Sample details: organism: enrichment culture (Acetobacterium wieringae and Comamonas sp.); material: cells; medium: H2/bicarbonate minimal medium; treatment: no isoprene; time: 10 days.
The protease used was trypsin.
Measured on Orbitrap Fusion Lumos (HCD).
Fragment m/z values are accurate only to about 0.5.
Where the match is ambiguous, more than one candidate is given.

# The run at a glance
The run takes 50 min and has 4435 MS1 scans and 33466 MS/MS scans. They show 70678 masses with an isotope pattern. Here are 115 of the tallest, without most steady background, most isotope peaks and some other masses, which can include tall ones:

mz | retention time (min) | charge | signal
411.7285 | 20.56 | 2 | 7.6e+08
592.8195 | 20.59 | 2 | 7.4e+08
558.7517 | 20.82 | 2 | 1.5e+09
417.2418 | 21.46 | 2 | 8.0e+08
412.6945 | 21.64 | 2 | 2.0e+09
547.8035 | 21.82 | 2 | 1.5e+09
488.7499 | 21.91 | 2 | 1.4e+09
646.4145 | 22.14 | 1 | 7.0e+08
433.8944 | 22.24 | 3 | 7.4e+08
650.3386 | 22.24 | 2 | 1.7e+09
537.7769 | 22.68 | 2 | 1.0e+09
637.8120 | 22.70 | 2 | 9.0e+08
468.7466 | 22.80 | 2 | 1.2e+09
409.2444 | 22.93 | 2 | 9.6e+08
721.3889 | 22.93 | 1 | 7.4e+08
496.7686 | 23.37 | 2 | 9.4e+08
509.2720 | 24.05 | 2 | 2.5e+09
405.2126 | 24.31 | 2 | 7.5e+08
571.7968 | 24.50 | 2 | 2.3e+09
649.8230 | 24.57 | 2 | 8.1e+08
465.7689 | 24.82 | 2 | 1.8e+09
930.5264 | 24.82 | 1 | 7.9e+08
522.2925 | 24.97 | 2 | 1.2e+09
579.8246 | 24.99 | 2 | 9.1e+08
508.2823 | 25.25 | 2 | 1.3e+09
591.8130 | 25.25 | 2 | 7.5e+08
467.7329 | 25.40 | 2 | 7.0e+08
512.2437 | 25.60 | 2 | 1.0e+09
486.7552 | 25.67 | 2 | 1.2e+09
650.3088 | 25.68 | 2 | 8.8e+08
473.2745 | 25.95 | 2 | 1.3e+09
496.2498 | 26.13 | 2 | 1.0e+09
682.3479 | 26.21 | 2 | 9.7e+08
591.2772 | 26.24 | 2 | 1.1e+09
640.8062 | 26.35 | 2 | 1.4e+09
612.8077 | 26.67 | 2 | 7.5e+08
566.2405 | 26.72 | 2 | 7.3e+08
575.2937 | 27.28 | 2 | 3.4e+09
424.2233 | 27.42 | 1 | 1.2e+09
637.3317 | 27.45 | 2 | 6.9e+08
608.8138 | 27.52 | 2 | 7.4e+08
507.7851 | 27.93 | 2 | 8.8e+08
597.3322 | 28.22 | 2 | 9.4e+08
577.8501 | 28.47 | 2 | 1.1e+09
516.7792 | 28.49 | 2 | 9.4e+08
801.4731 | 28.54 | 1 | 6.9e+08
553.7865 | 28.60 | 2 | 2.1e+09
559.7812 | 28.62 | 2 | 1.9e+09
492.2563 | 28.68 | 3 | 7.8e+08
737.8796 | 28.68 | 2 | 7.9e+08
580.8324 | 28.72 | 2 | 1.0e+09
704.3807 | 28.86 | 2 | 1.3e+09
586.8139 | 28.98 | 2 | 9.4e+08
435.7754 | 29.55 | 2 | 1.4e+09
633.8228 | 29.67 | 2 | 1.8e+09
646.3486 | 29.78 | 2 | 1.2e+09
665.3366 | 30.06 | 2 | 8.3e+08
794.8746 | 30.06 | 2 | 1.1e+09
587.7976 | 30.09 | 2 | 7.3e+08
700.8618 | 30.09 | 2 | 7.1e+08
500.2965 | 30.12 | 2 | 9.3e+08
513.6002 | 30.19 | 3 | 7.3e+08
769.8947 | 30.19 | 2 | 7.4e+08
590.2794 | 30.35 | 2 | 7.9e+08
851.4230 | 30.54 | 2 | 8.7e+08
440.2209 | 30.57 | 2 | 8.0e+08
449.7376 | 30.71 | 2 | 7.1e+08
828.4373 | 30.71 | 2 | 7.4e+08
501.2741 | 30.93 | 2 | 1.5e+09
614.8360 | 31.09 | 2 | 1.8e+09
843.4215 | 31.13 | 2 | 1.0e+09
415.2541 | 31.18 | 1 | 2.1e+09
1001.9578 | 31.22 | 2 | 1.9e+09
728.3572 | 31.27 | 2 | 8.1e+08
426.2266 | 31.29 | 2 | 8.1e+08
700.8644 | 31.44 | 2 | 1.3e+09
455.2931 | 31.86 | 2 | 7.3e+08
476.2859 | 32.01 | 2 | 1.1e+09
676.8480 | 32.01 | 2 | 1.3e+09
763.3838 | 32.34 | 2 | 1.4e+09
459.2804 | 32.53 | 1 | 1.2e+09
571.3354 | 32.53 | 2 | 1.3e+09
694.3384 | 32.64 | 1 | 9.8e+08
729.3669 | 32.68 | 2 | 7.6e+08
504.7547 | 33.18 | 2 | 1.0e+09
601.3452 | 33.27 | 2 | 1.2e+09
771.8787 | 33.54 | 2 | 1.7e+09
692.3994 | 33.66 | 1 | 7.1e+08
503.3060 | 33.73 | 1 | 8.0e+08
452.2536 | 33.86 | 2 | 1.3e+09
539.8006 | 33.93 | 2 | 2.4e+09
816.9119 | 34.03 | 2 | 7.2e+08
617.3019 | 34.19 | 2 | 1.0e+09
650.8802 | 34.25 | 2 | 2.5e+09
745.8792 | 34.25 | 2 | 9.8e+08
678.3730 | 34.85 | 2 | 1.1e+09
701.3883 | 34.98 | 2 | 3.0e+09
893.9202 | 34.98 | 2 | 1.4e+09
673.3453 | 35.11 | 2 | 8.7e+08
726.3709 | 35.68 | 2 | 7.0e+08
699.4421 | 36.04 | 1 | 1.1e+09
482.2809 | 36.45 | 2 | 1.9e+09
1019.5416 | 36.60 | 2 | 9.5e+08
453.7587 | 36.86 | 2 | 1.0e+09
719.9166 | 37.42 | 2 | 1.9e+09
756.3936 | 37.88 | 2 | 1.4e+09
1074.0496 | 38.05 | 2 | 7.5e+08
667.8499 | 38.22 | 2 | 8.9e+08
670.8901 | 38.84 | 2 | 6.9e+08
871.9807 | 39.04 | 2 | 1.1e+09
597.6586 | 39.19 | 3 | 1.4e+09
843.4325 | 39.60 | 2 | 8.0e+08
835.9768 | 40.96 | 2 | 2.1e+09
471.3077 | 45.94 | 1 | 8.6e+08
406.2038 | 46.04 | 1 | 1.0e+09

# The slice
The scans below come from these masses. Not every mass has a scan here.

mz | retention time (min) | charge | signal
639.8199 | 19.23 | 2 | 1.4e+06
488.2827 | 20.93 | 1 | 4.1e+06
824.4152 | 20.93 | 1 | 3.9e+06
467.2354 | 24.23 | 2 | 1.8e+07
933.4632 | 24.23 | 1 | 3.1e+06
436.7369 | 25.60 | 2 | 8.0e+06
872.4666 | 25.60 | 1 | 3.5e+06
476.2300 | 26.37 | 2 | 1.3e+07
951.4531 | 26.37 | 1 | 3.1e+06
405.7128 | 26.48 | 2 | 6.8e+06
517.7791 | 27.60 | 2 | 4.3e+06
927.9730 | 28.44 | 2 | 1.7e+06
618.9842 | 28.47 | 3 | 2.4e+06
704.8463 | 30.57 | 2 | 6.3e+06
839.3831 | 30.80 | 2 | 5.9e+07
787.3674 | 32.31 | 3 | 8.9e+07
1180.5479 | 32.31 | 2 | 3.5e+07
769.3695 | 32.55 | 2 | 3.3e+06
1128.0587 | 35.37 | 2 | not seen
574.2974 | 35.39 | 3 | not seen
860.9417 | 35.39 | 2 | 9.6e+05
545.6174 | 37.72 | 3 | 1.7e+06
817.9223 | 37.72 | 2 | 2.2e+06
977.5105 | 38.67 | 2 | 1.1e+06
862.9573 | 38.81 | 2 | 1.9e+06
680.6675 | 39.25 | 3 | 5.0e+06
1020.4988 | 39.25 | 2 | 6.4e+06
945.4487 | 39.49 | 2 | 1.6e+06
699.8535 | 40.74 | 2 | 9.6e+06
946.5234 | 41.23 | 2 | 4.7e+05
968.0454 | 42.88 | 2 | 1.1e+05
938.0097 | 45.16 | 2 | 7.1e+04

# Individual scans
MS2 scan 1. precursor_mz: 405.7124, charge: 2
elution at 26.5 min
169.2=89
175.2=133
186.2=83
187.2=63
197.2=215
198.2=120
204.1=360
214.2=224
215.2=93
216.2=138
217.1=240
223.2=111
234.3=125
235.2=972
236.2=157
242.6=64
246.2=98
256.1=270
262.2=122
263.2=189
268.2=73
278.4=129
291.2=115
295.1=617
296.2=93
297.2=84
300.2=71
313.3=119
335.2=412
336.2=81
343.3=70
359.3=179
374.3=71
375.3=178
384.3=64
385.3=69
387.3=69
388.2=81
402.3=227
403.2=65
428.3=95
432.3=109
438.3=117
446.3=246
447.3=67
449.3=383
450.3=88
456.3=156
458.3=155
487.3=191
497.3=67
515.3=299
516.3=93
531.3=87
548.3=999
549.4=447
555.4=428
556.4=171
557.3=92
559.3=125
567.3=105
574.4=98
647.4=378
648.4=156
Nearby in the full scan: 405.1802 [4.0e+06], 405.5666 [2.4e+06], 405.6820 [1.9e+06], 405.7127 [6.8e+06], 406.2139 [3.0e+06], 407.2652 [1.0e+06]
Labelled peaks:
m/z 204.1: y2
m/z 235.2: a2
m/z 263.2: b2
m/z 335.2: y3
m/z 432.3: y4-NH3
m/z 449.3: y4
m/z 450.3: y4 isotope
m/z 531.3: y5-NH3
m/z 548.3: y5
m/z 549.4: y5 isotope
m/z 647.4: y6
m/z 648.4: y6 isotope
Likeliest peptide: YVVNMGK, probable

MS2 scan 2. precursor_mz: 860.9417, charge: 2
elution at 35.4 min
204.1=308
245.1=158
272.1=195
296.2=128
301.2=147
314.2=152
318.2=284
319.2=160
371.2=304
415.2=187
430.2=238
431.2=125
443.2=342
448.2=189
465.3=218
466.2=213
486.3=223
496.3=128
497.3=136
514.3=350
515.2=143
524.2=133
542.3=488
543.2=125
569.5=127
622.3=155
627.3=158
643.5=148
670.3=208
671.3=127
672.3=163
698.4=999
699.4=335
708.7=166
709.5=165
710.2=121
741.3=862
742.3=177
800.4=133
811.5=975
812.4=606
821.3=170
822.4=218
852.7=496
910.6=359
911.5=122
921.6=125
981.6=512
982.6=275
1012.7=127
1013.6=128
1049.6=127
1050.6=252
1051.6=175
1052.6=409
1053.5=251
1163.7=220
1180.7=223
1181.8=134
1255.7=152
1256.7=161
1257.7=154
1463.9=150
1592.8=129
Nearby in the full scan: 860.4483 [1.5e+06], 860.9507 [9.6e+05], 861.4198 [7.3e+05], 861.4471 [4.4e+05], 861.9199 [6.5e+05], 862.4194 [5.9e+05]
Labelled peaks:
m/z 204.1: y2
m/z 301.2: y3-H2O
m/z 430.2: b4
m/z 448.2: y4-H2O
m/z 466.2: y4
m/z 622.3: y6
m/z 671.3: b6
m/z 800.4: b7
m/z 822.4: y8
m/z 921.6: y9
m/z 1050.6: y10
m/z 1051.6: y10 isotope
m/z 1163.7: y11
m/z 1255.7: b12
m/z 1592.8: y15
Likeliest peptide: KEGDQIEVLSGVFN[Deamidated]GK, probable

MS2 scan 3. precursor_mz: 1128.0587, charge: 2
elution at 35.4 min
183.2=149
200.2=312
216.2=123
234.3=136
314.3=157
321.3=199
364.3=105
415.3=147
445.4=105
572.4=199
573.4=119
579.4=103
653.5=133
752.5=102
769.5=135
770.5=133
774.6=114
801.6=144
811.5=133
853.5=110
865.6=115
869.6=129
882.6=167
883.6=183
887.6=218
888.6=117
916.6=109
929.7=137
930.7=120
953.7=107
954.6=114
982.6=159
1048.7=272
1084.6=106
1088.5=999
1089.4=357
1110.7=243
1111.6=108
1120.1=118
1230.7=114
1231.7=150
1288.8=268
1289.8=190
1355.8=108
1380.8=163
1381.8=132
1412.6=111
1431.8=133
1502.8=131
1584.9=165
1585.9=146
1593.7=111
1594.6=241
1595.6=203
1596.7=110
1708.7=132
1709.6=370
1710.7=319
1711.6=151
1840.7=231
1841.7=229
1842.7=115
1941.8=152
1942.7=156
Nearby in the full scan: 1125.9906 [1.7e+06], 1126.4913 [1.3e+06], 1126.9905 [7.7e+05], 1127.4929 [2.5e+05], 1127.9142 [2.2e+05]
Labelled peaks:
m/z 653.5: y5 or b6-H2O
m/z 811.5: y7 or b8-H2O
m/z 882.6: b9-H2O
m/z 1088.5: b11
m/z 1089.4: b11 isotope
m/z 1355.8: y12
m/z 1584.9: y15 or b16-H2O
Likeliest peptide: LDSIELGTATSQDIGTYTVDR, probable

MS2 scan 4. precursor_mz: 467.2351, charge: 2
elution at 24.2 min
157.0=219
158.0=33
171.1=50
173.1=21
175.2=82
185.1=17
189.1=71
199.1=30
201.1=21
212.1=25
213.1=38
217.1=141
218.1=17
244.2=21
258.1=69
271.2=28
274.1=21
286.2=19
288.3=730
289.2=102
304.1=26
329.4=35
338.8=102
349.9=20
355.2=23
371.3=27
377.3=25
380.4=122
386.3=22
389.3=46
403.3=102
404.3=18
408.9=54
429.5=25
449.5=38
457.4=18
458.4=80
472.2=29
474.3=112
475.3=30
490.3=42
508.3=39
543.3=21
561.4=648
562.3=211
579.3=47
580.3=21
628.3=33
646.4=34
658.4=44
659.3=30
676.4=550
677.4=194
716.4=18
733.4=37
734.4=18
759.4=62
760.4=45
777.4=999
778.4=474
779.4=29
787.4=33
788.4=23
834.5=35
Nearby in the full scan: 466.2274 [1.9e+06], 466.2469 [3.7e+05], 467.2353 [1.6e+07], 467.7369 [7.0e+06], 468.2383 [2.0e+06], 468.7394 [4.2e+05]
Labelled peaks:
m/z 157.0: b2
m/z 175.2: y1
m/z 258.1: b3
m/z 271.2: y2-NH3
m/z 288.3: y2
m/z 338.8: y6²⁺
m/z 355.2: b4-H2O
m/z 380.4: y7-H2O²⁺
m/z 386.3: y3-NH3
m/z 403.3: y3
m/z 404.3: y3 isotope
m/z 458.4: precursor-H2O²⁺
m/z 474.3: y4
m/z 475.3: y4 isotope
m/z 543.3: y5-H2O
m/z 561.4: y5
m/z 562.3: y5 isotope
m/z 628.3: b7-H2O
m/z 646.4: b7
m/z 658.4: y6-H2O
m/z 676.4: y6
m/z 677.4: y6 isotope
m/z 777.4: y7
m/z 778.4: y7 isotope
Likeliest peptide: GVTDSADIR, secure

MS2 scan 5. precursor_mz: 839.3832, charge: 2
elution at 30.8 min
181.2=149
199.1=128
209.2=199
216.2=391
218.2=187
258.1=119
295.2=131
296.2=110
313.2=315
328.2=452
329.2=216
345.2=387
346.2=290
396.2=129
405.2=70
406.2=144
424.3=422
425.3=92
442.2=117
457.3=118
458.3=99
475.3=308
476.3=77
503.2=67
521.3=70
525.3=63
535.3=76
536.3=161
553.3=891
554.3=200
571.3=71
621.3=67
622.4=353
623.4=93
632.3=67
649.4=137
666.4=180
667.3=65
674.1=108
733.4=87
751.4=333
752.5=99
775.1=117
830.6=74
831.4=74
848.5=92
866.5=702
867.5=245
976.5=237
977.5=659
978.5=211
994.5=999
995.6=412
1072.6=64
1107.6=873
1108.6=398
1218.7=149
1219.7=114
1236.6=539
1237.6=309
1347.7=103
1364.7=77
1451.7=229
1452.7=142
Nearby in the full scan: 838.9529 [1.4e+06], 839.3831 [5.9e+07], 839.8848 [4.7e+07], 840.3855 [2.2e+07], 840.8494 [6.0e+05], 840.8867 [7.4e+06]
Labelled peaks:
m/z 199.1: a2
m/z 209.2: b2-H2O
m/z 218.2: y2
m/z 328.2: y3-H2O
m/z 346.2: y3
m/z 424.3: b4-H2O
m/z 442.2: b4
m/z 457.3: y4-H2O
m/z 475.3: y4
m/z 476.3: y4 isotope
m/z 553.3: b5-H2O
m/z 571.3: b5
m/z 622.4: y5
m/z 623.4: y5 isotope
m/z 666.4: b6-H2O
m/z 674.1: y11-H2O²⁺
m/z 733.4: y6-H2O
m/z 751.4: y6
m/z 752.5: y6 isotope
m/z 775.1: y13²⁺
m/z 830.6: precursor-H2O²⁺
m/z 848.5: y7-H2O
m/z 866.5: y7
m/z 867.5: y7 isotope
m/z 976.5: y8-H2O
m/z 977.5: y8-NH3
m/z 978.5: y8-NH3 isotope
m/z 994.5: y8
m/z 995.6: y8 isotope
m/z 1107.6: y9
m/z 1108.6: y9 isotope
m/z 1218.7: y10-H2O
m/z 1219.7: y10-H2O isotope
m/z 1236.6: y10
m/z 1237.6: y10 isotope
m/z 1347.7: y11-NH3
m/z 1364.7: y11
m/z 1451.7: y12
m/z 1452.7: y12 isotope
Likeliest peptide: EPSQEIQDEFEQAK, secure

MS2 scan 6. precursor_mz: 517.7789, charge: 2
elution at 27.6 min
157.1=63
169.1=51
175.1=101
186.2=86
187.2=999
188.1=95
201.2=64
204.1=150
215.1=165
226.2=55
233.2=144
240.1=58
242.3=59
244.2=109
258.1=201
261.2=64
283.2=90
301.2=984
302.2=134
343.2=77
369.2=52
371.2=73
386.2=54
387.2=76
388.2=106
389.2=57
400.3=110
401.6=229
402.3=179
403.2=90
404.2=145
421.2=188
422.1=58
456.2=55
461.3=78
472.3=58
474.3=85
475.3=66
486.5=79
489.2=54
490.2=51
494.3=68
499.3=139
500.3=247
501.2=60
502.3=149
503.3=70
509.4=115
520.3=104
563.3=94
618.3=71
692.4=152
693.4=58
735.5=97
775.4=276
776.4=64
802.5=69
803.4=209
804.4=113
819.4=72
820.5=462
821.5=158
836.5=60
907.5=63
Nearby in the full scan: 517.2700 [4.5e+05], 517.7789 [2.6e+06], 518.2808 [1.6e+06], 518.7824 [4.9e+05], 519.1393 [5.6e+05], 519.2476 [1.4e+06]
Labelled peaks:
m/z 186.2: y2-H2O
m/z 187.2: a2
m/z 204.1: y2
m/z 215.1: b2
m/z 283.2: y3-H2O
m/z 301.2: y3
m/z 343.2: b3
m/z 400.3: y4
m/z 472.3: b4
m/z 563.3: y5
m/z 618.3: b5-NH3
m/z 692.4: y6
m/z 693.4: y6 isotope
m/z 802.5: y7-H2O
m/z 803.4: y7-NH3 or a7
m/z 820.5: y7
m/z 821.5: y7 isotope
Likeliest peptide: TIQEYVPGK, secure

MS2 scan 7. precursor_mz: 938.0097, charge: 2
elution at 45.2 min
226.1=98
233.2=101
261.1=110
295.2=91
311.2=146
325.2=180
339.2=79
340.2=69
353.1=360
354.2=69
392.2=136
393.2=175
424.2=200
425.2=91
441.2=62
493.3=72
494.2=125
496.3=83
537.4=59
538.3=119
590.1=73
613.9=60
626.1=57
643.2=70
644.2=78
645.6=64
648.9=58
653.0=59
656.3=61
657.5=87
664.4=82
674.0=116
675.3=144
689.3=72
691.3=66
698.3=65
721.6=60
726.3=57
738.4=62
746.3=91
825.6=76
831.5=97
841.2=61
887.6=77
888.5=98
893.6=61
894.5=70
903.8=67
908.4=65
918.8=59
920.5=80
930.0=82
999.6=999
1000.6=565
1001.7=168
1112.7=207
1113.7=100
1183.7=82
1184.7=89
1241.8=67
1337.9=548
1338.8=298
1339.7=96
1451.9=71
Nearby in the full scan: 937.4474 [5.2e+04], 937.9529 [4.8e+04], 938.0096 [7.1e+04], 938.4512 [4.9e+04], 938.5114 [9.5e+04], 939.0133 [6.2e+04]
Labelled peaks:
m/z 226.1: a3
m/z 325.2: a4
m/z 353.1: b4
m/z 354.2: b4 isotope
m/z 393.2: y3
m/z 424.2: b5
m/z 538.3: b6
m/z 664.4: a8
m/z 675.3: b8-NH3
m/z 746.3: b9-NH3
m/z 831.5: y7
m/z 999.6: y9
m/z 1000.6: y9 isotope
m/z 1112.7: y10
m/z 1113.7: y10 isotope
m/z 1183.7: y11
m/z 1337.9: y13
m/z 1338.8: y13 isotope
m/z 1451.9: y14
Likeliest peptide: [Gln->pyro-Glu]-QAAVANPGAIPAPLLDFAR, probable

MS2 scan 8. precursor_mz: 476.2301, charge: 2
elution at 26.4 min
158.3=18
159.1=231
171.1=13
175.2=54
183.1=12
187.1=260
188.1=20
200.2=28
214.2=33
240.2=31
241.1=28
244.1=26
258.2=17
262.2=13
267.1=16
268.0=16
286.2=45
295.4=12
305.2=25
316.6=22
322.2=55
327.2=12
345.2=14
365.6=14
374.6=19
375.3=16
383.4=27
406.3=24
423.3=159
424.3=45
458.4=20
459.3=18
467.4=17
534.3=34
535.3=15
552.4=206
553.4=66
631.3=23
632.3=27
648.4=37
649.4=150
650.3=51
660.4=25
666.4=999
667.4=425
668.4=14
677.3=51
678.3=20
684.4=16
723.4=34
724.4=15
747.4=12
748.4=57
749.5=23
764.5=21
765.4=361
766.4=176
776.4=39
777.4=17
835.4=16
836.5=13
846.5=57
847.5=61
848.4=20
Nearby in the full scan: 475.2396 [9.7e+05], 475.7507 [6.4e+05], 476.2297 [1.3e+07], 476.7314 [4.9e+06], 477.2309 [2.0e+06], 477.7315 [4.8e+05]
Labelled peaks:
m/z 159.1: a2
m/z 175.2: y1
m/z 187.1: b2
m/z 286.2: b3
m/z 305.2: y2-NH3
m/z 322.2: y2
m/z 406.3: y3-NH3
m/z 423.3: y3
m/z 424.3: y3 isotope
m/z 534.3: y4-H2O
m/z 552.4: y4
m/z 553.4: y4 isotope
m/z 648.4: y5-H2O
m/z 649.4: y5-NH3
m/z 650.3: y5-NH3 isotope
m/z 666.4: y5
m/z 667.4: y5 isotope
m/z 748.4: y6-NH3
m/z 765.4: y6
m/z 766.4: y6 isotope
Likeliest peptide: DAVNETFR, secure

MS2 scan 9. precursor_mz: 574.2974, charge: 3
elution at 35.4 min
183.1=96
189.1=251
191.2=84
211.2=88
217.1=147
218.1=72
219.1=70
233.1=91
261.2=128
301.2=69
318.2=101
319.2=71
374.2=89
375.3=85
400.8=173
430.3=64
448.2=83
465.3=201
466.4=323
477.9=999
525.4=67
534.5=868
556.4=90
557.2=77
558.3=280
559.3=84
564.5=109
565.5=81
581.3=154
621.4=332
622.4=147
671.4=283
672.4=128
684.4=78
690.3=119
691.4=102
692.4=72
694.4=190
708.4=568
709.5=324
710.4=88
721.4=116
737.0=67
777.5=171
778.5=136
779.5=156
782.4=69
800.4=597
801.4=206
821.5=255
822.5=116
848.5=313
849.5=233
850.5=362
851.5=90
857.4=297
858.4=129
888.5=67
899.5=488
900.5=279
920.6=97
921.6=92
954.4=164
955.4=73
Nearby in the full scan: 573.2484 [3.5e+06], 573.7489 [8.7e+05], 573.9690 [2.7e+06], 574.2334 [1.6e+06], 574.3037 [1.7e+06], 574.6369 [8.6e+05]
Same neutral mass as scan 2, at another charge and at about the same time. Shared peaks include that scan's b4, b6, b7, y4 and y6.
Labelled peaks:
m/z 301.2: y3-H2O
m/z 400.8: b7²⁺
m/z 430.3: b4
m/z 448.2: y4-H2O
m/z 466.4: y4
m/z 558.3: b5
m/z 559.3: b5 isotope
m/z 622.4: y6
m/z 671.4: b6
m/z 672.4: b6 isotope
m/z 782.4: b7-H2O
m/z 800.4: b7
m/z 801.4: b7 isotope
m/z 899.5: b8
m/z 900.5: b8 isotope
Likeliest peptide: KEGDQIEVLSGVFN[Deamidated]GK, favoured; else KEGDQIEVLSGVFNGK selected as M+1, outside chance; else KEGDQ[Deamidated]IEVLSGVFNGK, outside chance

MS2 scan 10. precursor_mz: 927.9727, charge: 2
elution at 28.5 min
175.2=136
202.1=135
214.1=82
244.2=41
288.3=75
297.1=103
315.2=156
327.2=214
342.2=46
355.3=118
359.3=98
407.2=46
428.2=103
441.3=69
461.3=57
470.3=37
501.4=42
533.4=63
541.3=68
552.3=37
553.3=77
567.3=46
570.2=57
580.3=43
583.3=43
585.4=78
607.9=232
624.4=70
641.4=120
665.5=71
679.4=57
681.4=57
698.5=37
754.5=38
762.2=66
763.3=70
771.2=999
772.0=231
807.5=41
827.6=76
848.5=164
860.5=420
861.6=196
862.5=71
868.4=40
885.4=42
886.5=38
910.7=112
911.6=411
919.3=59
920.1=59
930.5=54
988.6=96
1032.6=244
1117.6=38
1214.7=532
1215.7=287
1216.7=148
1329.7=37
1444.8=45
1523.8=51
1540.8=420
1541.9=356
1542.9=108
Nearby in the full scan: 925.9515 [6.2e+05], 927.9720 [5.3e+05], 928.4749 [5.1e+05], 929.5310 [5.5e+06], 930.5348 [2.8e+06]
Labelled peaks:
m/z 175.2: y1
m/z 202.1: b2
m/z 288.3: y2
m/z 297.1: b3-H2O
m/z 315.2: b3
m/z 327.2: y3-H2O
m/z 533.4: y5
m/z 607.9: y11²⁺
m/z 624.4: b6-NH3
m/z 641.4: b6
m/z 665.5: y12²⁺
m/z 771.2: y14²⁺
m/z 827.6: y15²⁺
m/z 860.5: y8
m/z 861.6: y8 isotope
m/z 988.6: y9
m/z 1117.6: y10
m/z 1214.7: y11
m/z 1215.7: y11 isotope
m/z 1329.7: y12
m/z 1523.8: y14-NH3
m/z 1540.8: y14
m/z 1541.9: y14 isotope
Likeliest peptide: NSIPNDPEKPMVTSGIR, secure

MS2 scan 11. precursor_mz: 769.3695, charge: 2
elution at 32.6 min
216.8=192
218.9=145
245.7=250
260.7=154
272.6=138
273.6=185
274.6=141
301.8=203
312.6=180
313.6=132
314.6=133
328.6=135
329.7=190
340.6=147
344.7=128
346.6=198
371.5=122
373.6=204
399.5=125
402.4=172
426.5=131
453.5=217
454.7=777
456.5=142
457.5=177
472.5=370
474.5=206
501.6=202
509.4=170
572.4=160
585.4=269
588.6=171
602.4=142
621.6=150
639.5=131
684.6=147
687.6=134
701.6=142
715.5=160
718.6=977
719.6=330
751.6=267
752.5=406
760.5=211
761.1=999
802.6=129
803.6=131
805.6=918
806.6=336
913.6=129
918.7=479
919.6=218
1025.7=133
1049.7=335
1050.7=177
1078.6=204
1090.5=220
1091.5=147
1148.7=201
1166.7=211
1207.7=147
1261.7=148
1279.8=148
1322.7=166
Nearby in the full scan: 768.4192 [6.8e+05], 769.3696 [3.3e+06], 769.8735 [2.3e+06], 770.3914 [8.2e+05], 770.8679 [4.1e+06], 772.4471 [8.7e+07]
Labelled peaks:
m/z 456.5: y4-H2O
m/z 474.5: y4
m/z 602.4: b6-H2O
m/z 621.6: y5
m/z 715.5: b7-H2O
m/z 718.6: y6
m/z 719.6: y6 isotope
m/z 760.5: precursor-H2O²⁺
m/z 802.6: b8-H2O
m/z 803.6: b8-NH3
m/z 805.6: y7
m/z 806.6: y7 isotope
m/z 918.7: y8
m/z 919.6: y8 isotope
m/z 1049.7: y9
m/z 1050.7: y9 isotope
m/z 1207.7: y11
m/z 1322.7: y12
Likeliest peptide: QSDGTMLSPFQQAK, secure

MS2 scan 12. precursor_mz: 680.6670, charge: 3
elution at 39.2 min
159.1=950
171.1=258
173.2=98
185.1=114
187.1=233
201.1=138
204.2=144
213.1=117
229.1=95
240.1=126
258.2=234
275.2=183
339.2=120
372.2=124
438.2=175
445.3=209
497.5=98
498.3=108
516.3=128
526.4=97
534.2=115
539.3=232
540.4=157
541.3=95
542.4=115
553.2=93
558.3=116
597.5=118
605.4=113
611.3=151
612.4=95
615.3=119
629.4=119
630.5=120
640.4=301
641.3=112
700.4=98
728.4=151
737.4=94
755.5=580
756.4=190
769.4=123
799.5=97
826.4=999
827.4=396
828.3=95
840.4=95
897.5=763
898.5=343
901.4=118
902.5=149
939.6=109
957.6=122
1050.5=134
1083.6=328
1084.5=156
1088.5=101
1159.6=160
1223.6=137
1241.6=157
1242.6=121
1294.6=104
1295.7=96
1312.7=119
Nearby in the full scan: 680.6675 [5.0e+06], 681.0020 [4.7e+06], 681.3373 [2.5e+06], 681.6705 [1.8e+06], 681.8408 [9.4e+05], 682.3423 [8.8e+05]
Labelled peaks:
m/z 159.1: immonium W
m/z 171.1: b2
m/z 187.1: y2-NH3
m/z 204.2: y2
m/z 240.1: b3-H2O
m/z 258.2: b3
m/z 275.2: y3
m/z 339.2: b4-H2O
m/z 438.2: y4
m/z 539.3: y5
m/z 542.4: y10²⁺
m/z 615.3: b6
m/z 640.4: y6
m/z 641.3: y6 isotope
m/z 700.4: a7
m/z 728.4: b7
m/z 737.4: y7-H2O
m/z 755.5: y7
m/z 756.4: y7 isotope
m/z 799.5: b8
m/z 826.4: y8
m/z 827.4: y8 isotope
m/z 897.5: y9
m/z 898.5: y9 isotope
m/z 957.6: b10
m/z 1083.6: y10
m/z 1084.5: y10 isotope
m/z 1223.6: y12-H2O
m/z 1241.6: y12
m/z 1242.6: y12 isotope
m/z 1294.6: y13-H2O
m/z 1295.7: y13-H2O isotope
m/z 1312.7: y13
Likeliest peptide: AVSVEELAGTWAADTTYAGK, secure

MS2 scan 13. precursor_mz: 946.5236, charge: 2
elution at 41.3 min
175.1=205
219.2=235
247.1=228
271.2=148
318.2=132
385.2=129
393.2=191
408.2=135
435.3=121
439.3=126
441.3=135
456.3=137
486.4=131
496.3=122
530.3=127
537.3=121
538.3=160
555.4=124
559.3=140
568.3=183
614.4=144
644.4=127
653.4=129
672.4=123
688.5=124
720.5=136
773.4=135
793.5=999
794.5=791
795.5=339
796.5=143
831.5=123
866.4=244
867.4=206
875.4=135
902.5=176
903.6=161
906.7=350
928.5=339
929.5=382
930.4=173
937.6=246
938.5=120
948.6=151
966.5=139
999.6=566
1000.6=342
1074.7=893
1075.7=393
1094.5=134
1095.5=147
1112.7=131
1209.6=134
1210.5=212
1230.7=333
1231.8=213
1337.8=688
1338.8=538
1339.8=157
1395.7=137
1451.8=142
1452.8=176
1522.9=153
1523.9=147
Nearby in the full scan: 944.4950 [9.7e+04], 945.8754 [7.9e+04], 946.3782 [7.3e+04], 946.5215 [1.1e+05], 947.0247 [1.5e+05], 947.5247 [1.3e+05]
Against scan 7, this peptide measures about 17.03 Da heavier. Shared peaks include that scan's y3, y7, y9, y10, y13 and y14. Shifted by that mass: scan 7's b5 to 441.3, b6 to 555.4.
Labelled peaks:
m/z 175.1: y1
m/z 271.2: b3
m/z 393.2: y3
m/z 441.3: b5
m/z 537.3: b6-H2O
m/z 538.3: b6-NH3
m/z 555.4: b6
m/z 831.5: y7
m/z 875.4: b10-H2O
m/z 902.5: y8
m/z 937.6: precursor-H2O²⁺
m/z 999.6: y9
m/z 1000.6: y9 isotope
m/z 1112.7: y10
m/z 1337.8: y13
m/z 1338.8: y13 isotope
m/z 1451.8: y14
m/z 1522.9: y15
m/z 1523.9: y15 isotope
Likeliest peptide: QAAVANPGAIPAPLLDFAR, secure

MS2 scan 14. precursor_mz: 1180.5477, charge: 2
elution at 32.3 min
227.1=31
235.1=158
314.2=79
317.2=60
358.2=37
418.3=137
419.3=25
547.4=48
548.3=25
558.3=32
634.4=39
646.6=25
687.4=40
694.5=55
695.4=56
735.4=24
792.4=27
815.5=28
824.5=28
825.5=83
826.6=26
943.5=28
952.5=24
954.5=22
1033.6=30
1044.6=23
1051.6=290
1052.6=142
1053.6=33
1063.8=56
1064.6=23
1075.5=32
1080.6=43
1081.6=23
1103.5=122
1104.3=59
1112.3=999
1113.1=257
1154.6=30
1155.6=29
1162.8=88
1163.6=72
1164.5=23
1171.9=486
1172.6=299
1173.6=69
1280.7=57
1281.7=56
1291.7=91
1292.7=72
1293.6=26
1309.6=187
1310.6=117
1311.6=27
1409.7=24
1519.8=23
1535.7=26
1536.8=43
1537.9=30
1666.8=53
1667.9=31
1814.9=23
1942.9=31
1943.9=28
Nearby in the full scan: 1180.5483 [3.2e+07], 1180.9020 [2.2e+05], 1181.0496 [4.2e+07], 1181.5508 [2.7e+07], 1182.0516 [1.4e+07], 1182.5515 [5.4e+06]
Labelled peaks:
m/z 235.1: b2
m/z 314.2: b3-H2O
m/z 317.2: y3
m/z 418.3: y4
m/z 547.4: y5
m/z 694.5: y6
m/z 695.4: b6
m/z 824.5: b7
m/z 825.5: y7
m/z 826.6: y7 isotope
m/z 952.5: b8
m/z 954.5: y8
m/z 1033.6: y9-H2O
m/z 1051.6: y9
m/z 1052.6: y9 isotope
m/z 1080.6: b9
m/z 1081.6: b9 isotope
m/z 1103.5: y19-H2O²⁺ or y19-NH3²⁺
m/z 1112.3: y19²⁺
m/z 1171.9: precursor-H2O²⁺
m/z 1280.7: y11
m/z 1291.7: b11-H2O
m/z 1309.6: b11
m/z 1310.6: b11 isotope
m/z 1519.8: y13-NH3
m/z 1535.7: b13
m/z 1536.8: y13
m/z 1537.9: y13 isotope
m/z 1666.8: b14
m/z 1667.9: b14 isotope
m/z 1942.9: b16
m/z 1943.9: b16 isotope
Likeliest peptide: HPPSFEEQQTQPEMFETGIK, secure

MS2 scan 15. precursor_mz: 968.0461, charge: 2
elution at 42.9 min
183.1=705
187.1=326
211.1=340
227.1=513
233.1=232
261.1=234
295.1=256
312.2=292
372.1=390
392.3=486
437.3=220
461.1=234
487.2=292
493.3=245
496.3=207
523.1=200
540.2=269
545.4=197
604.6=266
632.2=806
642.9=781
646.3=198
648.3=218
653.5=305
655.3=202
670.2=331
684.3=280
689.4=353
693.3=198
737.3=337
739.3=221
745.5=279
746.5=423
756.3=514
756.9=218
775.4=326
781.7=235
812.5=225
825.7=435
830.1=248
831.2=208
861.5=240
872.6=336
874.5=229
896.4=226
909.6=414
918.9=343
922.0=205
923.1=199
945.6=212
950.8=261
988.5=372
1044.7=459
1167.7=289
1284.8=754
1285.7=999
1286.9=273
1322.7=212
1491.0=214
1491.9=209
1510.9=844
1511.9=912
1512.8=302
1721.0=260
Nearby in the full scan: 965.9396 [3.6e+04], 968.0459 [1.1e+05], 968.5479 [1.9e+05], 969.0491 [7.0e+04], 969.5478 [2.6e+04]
Labelled peaks:
m/z 187.1: a2
m/z 312.2: b3
m/z 632.2: y6
m/z 642.9: y12²⁺
m/z 745.5: y7
m/z 756.3: y14²⁺
m/z 812.5: y15²⁺
m/z 874.5: y8
m/z 1284.8: y12
m/z 1285.7: b12-H2O
m/z 1286.9: b12-H2O isotope
m/z 1510.9: y14
m/z 1511.9: y14 isotope
m/z 1721.0: y16
Likeliest peptide: TIPLPEPEALEIGPIAFK, probable

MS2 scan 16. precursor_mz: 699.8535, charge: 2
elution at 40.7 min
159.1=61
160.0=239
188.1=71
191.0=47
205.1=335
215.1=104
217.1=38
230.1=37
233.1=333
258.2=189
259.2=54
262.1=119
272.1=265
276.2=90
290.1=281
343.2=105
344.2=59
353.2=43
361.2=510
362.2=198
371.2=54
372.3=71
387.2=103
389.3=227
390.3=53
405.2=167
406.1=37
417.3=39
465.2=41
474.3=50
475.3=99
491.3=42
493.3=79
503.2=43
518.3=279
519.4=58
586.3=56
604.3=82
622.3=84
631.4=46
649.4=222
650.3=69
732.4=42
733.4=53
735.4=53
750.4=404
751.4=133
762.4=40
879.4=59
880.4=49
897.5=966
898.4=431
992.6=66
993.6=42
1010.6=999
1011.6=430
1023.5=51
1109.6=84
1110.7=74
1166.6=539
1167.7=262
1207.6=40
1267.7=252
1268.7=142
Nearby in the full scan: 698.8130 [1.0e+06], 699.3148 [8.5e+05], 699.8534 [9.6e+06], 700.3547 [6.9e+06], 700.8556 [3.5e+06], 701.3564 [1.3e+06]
Labelled peaks:
m/z 205.1: a2
m/z 215.1: b2-H2O
m/z 233.1: b2
m/z 258.2: y2-H2O
m/z 262.1: a3
m/z 272.1: b3-H2O
m/z 276.2: y2
m/z 290.1: b3
m/z 361.2: a4
m/z 371.2: b4-H2O
m/z 387.2: y3-H2O
m/z 389.3: b4
m/z 390.3: b4 isotope
m/z 405.2: y3
m/z 406.1: y3 isotope
m/z 474.3: a5
m/z 518.3: y4
m/z 519.4: y4 isotope
m/z 649.4: y5 or b6
m/z 750.4: y6
m/z 751.4: y6 isotope
m/z 879.4: y7-H2O
m/z 897.5: y7
m/z 898.4: y7 isotope
m/z 992.6: y8-H2O
m/z 1010.6: y8
m/z 1011.6: y8 isotope
m/z 1109.6: y9
m/z 1110.7: y9 isotope
m/z 1166.6: y10
m/z 1167.7: y10 isotope
m/z 1267.7: y11
m/z 1268.7: y11 isotope
Likeliest peptide: MTGVIFTMLEEK, secure

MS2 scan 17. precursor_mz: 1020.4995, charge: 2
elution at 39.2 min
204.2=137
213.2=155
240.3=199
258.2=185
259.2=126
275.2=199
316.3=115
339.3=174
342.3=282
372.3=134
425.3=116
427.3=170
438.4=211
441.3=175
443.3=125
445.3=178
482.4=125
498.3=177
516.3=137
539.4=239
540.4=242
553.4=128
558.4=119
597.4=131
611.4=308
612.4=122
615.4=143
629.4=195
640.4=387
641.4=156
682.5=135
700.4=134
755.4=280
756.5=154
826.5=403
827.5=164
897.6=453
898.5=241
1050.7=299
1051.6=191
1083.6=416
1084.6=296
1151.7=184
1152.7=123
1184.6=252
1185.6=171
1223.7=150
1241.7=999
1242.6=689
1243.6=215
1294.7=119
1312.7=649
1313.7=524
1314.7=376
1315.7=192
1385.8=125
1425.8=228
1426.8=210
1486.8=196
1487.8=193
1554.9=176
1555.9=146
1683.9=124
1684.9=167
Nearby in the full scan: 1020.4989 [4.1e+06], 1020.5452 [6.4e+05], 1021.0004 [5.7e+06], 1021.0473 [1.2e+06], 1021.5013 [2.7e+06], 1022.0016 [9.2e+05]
The same neutral mass as scan 12, at another charge and at about the same time. The peaks in common include that scan's y5, y6, y7, y8, y9, y10, y12 and y13.
Labelled peaks:
m/z 204.2: y2
m/z 240.3: b3-H2O
m/z 258.2: b3
m/z 275.2: y3
m/z 339.3: b4-H2O
m/z 438.4: y4
m/z 539.4: y5
m/z 597.4: b6-H2O
m/z 615.4: b6
m/z 640.4: y6
m/z 641.4: y6 isotope
m/z 700.4: a7
m/z 755.4: y7
m/z 756.5: y7 isotope
m/z 826.5: y8
m/z 827.5: y8 isotope
m/z 897.6: y9
m/z 898.5: y9 isotope
m/z 1083.6: y10
m/z 1084.6: y10 isotope
m/z 1184.6: y11
m/z 1185.6: y11 isotope
m/z 1223.7: y12-H2O
m/z 1241.7: y12
m/z 1242.6: y12 isotope
m/z 1294.7: y13-H2O
m/z 1312.7: y13
m/z 1313.7: y13 isotope
m/z 1425.8: y14
m/z 1426.8: y14 isotope
m/z 1554.9: y15
m/z 1555.9: y15 isotope
m/z 1683.9: y16
Likeliest peptide: AVSVEELAGTWAADTTYAGK, secure

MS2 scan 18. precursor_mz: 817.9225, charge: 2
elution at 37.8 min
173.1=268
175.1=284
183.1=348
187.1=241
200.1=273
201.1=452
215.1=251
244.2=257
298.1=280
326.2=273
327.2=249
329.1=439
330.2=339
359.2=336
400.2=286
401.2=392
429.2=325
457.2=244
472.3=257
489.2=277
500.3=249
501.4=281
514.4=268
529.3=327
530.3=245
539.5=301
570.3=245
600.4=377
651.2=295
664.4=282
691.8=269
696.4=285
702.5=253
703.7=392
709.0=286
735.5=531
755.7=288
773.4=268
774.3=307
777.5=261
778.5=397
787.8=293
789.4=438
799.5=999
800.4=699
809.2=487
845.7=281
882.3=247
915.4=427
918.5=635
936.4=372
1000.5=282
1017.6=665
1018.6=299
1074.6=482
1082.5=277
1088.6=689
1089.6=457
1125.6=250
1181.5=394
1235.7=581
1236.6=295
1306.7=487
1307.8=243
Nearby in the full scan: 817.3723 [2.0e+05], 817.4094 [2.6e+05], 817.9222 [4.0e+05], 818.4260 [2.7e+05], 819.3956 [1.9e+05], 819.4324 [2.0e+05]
Labelled peaks:
m/z 173.1: a2
m/z 175.1: y1
m/z 183.1: b2-H2O
m/z 201.1: b2
m/z 329.1: b3
m/z 359.2: y3
m/z 400.2: b4
m/z 457.2: y4-NH3
m/z 529.3: b5-H2O
m/z 600.4: b6-H2O
m/z 702.5: y6
m/z 709.0: y13-H2O²⁺
m/z 789.4: y7
m/z 809.2: precursor-H2O²⁺
m/z 918.5: y8
m/z 1000.5: y9-NH3
m/z 1017.6: y9
m/z 1018.6: y9 isotope
m/z 1088.6: y10
m/z 1089.6: y10 isotope
m/z 1235.7: y11
m/z 1236.6: y11 isotope
m/z 1306.7: y12
m/z 1307.8: y12 isotope
Likeliest peptide: TVQAFAVESVEDIAR, secure

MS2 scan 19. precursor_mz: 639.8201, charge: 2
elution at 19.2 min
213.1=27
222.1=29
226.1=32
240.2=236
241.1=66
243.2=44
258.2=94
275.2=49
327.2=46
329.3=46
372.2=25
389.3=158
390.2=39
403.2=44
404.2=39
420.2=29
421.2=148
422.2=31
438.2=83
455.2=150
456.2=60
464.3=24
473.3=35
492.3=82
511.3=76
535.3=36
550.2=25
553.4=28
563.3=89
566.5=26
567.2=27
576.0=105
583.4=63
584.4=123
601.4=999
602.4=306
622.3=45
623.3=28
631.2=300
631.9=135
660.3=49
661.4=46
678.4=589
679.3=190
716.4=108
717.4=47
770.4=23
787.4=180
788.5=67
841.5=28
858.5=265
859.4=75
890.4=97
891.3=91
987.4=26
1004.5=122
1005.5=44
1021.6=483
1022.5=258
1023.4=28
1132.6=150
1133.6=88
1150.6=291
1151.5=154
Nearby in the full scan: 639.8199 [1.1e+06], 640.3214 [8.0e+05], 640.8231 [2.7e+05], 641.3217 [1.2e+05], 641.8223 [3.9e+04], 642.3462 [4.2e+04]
Labelled peaks:
m/z 240.2: b2-H2O
m/z 258.2: b2
m/z 275.2: y2
m/z 372.2: y3-NH3
m/z 389.3: y3
m/z 390.2: y3 isotope
m/z 403.2: b3-H2O
m/z 421.2: b3
m/z 422.2: b3 isotope
m/z 464.3: a4
m/z 492.3: b4
m/z 511.3: y9²⁺
m/z 535.3: a5
m/z 563.3: b5
m/z 576.0: y10²⁺
m/z 583.4: y5-H2O
m/z 584.4: y5-NH3
m/z 601.4: y5
m/z 602.4: y5 isotope
m/z 631.2: precursor-H2O²⁺
m/z 660.3: b6-H2O
m/z 678.4: b6
m/z 679.3: b6 isotope
m/z 716.4: y6
m/z 717.4: y6 isotope
m/z 770.4: y7-NH3
m/z 787.4: y7
m/z 788.5: y7 isotope
m/z 841.5: y8-NH3
m/z 858.5: y8
m/z 859.4: y8 isotope
m/z 890.4: b8
m/z 987.4: b9-NH3
m/z 1004.5: b9
m/z 1005.5: b9 isotope
m/z 1021.6: y9
m/z 1022.5: y9 isotope
m/z 1132.6: b10
m/z 1150.6: y10
m/z 1151.5: y10 isotope
Likeliest peptide: KEYAADPDNKK, secure

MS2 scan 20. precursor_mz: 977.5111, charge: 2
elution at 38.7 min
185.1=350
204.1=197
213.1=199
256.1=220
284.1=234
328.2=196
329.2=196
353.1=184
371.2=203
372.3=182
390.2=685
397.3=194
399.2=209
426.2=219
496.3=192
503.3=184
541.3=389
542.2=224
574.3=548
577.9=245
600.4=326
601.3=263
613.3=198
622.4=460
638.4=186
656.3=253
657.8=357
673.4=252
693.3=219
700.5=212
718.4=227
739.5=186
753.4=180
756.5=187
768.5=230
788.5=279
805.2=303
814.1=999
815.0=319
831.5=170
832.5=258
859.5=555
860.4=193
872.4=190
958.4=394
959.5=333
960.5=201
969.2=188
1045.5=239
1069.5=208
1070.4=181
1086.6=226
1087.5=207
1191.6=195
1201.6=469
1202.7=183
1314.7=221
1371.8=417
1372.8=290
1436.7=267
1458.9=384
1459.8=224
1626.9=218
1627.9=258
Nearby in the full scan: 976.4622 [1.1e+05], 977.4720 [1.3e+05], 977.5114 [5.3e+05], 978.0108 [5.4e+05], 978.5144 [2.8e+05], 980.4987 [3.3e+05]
Labelled peaks:
m/z 185.1: a2
m/z 204.1: y2
m/z 213.1: b2
m/z 328.2: b3
m/z 390.2: y4
m/z 397.3: a4
m/z 496.3: b5
m/z 503.3: y5
m/z 574.3: y6
m/z 622.4: b7-H2O
m/z 656.3: y7-NH3
m/z 657.8: y13²⁺
m/z 673.4: y7
m/z 753.4: b8
m/z 756.5: y16-H2O²⁺
m/z 788.5: y8
m/z 814.1: y17²⁺
m/z 859.5: y9
m/z 860.4: y9 isotope
m/z 958.4: y10
m/z 1086.6: y11
m/z 1201.6: y12
m/z 1202.7: y12 isotope
m/z 1314.7: y13
m/z 1371.8: y14
m/z 1372.8: y14 isotope
m/z 1458.9: y15
m/z 1459.8: y15 isotope
m/z 1626.9: y17
m/z 1627.9: y17 isotope
Likeliest peptide: VIDPASGLDQVADVAIADGK, secure

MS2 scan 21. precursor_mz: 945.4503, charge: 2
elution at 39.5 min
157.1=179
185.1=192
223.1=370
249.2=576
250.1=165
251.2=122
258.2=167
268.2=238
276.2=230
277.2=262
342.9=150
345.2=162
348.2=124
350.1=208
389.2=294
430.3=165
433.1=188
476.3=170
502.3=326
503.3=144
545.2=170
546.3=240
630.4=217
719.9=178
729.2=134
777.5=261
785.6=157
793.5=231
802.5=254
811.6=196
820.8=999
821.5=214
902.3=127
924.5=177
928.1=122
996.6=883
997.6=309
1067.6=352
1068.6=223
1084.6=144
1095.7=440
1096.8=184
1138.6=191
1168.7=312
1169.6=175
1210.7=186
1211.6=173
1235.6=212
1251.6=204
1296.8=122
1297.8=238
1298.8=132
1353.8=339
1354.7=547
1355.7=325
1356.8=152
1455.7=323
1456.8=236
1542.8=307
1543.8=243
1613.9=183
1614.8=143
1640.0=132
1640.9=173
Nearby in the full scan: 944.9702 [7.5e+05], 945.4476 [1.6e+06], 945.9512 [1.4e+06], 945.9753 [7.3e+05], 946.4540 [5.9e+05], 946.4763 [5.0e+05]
Labelled peaks:
m/z 223.1: a2
m/z 258.2: y2-H2O
m/z 276.2: y2
m/z 348.2: b3
m/z 389.2: y3
m/z 502.3: y4
m/z 503.3: y4 isotope
m/z 630.4: y5
m/z 777.5: y6
m/z 820.8: y15²⁺
m/z 924.5: y7
m/z 1095.7: y9
m/z 1096.8: y9 isotope
m/z 1210.7: y10
m/z 1211.6: y10 isotope
m/z 1297.8: y11
m/z 1298.8: y11 isotope
m/z 1354.7: y12
m/z 1355.7: y12 isotope
m/z 1455.7: y13
m/z 1456.8: y13 isotope
m/z 1542.8: y14
m/z 1543.8: y14 isotope
m/z 1614.8: b15
Likeliest peptide: SYPSTGSDGNFFQILEK, secure

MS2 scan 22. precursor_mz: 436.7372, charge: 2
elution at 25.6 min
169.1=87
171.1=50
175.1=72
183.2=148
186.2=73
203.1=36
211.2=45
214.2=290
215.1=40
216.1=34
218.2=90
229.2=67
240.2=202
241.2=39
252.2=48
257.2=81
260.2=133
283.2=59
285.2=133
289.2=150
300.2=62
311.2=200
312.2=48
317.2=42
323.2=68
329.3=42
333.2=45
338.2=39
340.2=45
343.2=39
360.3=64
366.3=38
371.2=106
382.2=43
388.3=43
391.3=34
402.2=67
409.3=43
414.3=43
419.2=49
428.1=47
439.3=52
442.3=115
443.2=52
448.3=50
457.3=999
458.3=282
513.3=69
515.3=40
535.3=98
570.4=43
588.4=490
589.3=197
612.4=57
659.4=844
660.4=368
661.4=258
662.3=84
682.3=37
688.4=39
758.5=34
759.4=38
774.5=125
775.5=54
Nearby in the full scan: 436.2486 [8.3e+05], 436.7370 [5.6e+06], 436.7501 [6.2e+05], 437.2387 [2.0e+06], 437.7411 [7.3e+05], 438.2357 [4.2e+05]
Labelled peaks:
m/z 186.2: a3
m/z 214.2: b3
m/z 218.2: y2
m/z 257.2: a4
m/z 285.2: b4
m/z 289.2: y3
m/z 343.2: y4-NH3
m/z 360.3: y4
m/z 388.3: a5
m/z 457.3: y5
m/z 458.3: y5 isotope
m/z 513.3: b6
m/z 570.4: y6-H2O
m/z 588.4: y6
m/z 589.3: y6 isotope
m/z 659.4: y7
m/z 660.4: y7 isotope
m/z 758.5: y8
Likeliest peptide: GGVAMPAAAK, secure

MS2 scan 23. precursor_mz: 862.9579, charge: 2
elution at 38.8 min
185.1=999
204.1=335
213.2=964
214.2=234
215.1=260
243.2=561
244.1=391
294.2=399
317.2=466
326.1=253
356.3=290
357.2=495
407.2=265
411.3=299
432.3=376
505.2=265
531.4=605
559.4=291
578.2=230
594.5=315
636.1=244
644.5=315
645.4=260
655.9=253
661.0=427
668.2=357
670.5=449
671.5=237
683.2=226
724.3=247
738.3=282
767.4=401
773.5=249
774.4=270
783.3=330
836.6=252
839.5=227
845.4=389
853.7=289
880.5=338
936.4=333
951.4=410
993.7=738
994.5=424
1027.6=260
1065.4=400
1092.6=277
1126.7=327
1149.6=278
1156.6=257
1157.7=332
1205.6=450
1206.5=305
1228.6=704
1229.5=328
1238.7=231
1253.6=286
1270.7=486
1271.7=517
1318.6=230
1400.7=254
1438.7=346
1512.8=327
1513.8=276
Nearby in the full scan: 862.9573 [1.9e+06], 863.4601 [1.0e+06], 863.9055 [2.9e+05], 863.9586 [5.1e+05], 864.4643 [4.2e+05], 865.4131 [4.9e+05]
Labelled peaks:
m/z 185.1: a2
m/z 204.1: y2
m/z 213.2: b2
m/z 317.2: y3
m/z 432.3: y4
m/z 531.4: y5
m/z 636.1: y11²⁺
m/z 644.5: y6
m/z 773.5: y7
m/z 936.4: y8
m/z 993.7: y9
m/z 994.5: y9 isotope
m/z 1156.6: y10
m/z 1253.6: y11-NH3
m/z 1270.7: y11
m/z 1512.8: y13
m/z 1513.8: y13 isotope
Likeliest peptide: VILENYGYEIVDLGK, secure

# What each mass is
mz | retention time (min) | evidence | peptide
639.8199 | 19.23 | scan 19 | KEYAADPDNKK
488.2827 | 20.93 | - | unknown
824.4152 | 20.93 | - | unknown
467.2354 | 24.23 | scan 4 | GVTDSADIR
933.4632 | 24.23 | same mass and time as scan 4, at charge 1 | GVTDSADIR
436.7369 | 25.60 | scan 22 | GGVAMPAAAK
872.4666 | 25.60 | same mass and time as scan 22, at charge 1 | GGVAMPAAAK
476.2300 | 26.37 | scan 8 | DAVNETFR
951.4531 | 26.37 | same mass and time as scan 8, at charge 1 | DAVNETFR
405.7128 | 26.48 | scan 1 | YVVNMGK
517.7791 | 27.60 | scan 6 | TIQEYVPGK
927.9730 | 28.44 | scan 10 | NSIPNDPEKPMVTSGIR
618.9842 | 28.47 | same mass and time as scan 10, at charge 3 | NSIPNDPEKPMVTSGIR
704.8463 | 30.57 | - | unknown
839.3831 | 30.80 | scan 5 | EPSQEIQDEFEQAK
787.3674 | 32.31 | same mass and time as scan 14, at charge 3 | HPPSFEEQQTQPEMFETGIK
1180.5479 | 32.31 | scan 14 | HPPSFEEQQTQPEMFETGIK
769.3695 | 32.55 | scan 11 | QSDGTMLSPFQQAK
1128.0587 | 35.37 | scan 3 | LDSIELGTATSQDIGTYTVDR
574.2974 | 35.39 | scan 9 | KEGDQIEVLSGVFN[Deamidated]GK (modification uncertain)
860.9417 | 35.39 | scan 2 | KEGDQIEVLSGVFN[Deamidated]GK
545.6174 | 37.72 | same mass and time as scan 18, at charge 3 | TVQAFAVESVEDIAR
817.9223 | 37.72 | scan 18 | TVQAFAVESVEDIAR
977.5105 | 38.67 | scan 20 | VIDPASGLDQVADVAIADGK
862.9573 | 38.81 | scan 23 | VILENYGYEIVDLGK
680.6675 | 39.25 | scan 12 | AVSVEELAGTWAADTTYAGK
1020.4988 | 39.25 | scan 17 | AVSVEELAGTWAADTTYAGK
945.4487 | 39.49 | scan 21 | SYPSTGSDGNFFQILEK
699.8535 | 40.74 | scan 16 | MTGVIFTMLEEK
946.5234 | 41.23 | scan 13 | QAAVANPGAIPAPLLDFAR
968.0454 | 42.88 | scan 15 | TIPLPEPEALEIGPIAFK
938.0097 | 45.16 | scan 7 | [Gln->pyro-Glu]-QAAVANPGAIPAPLLDFAR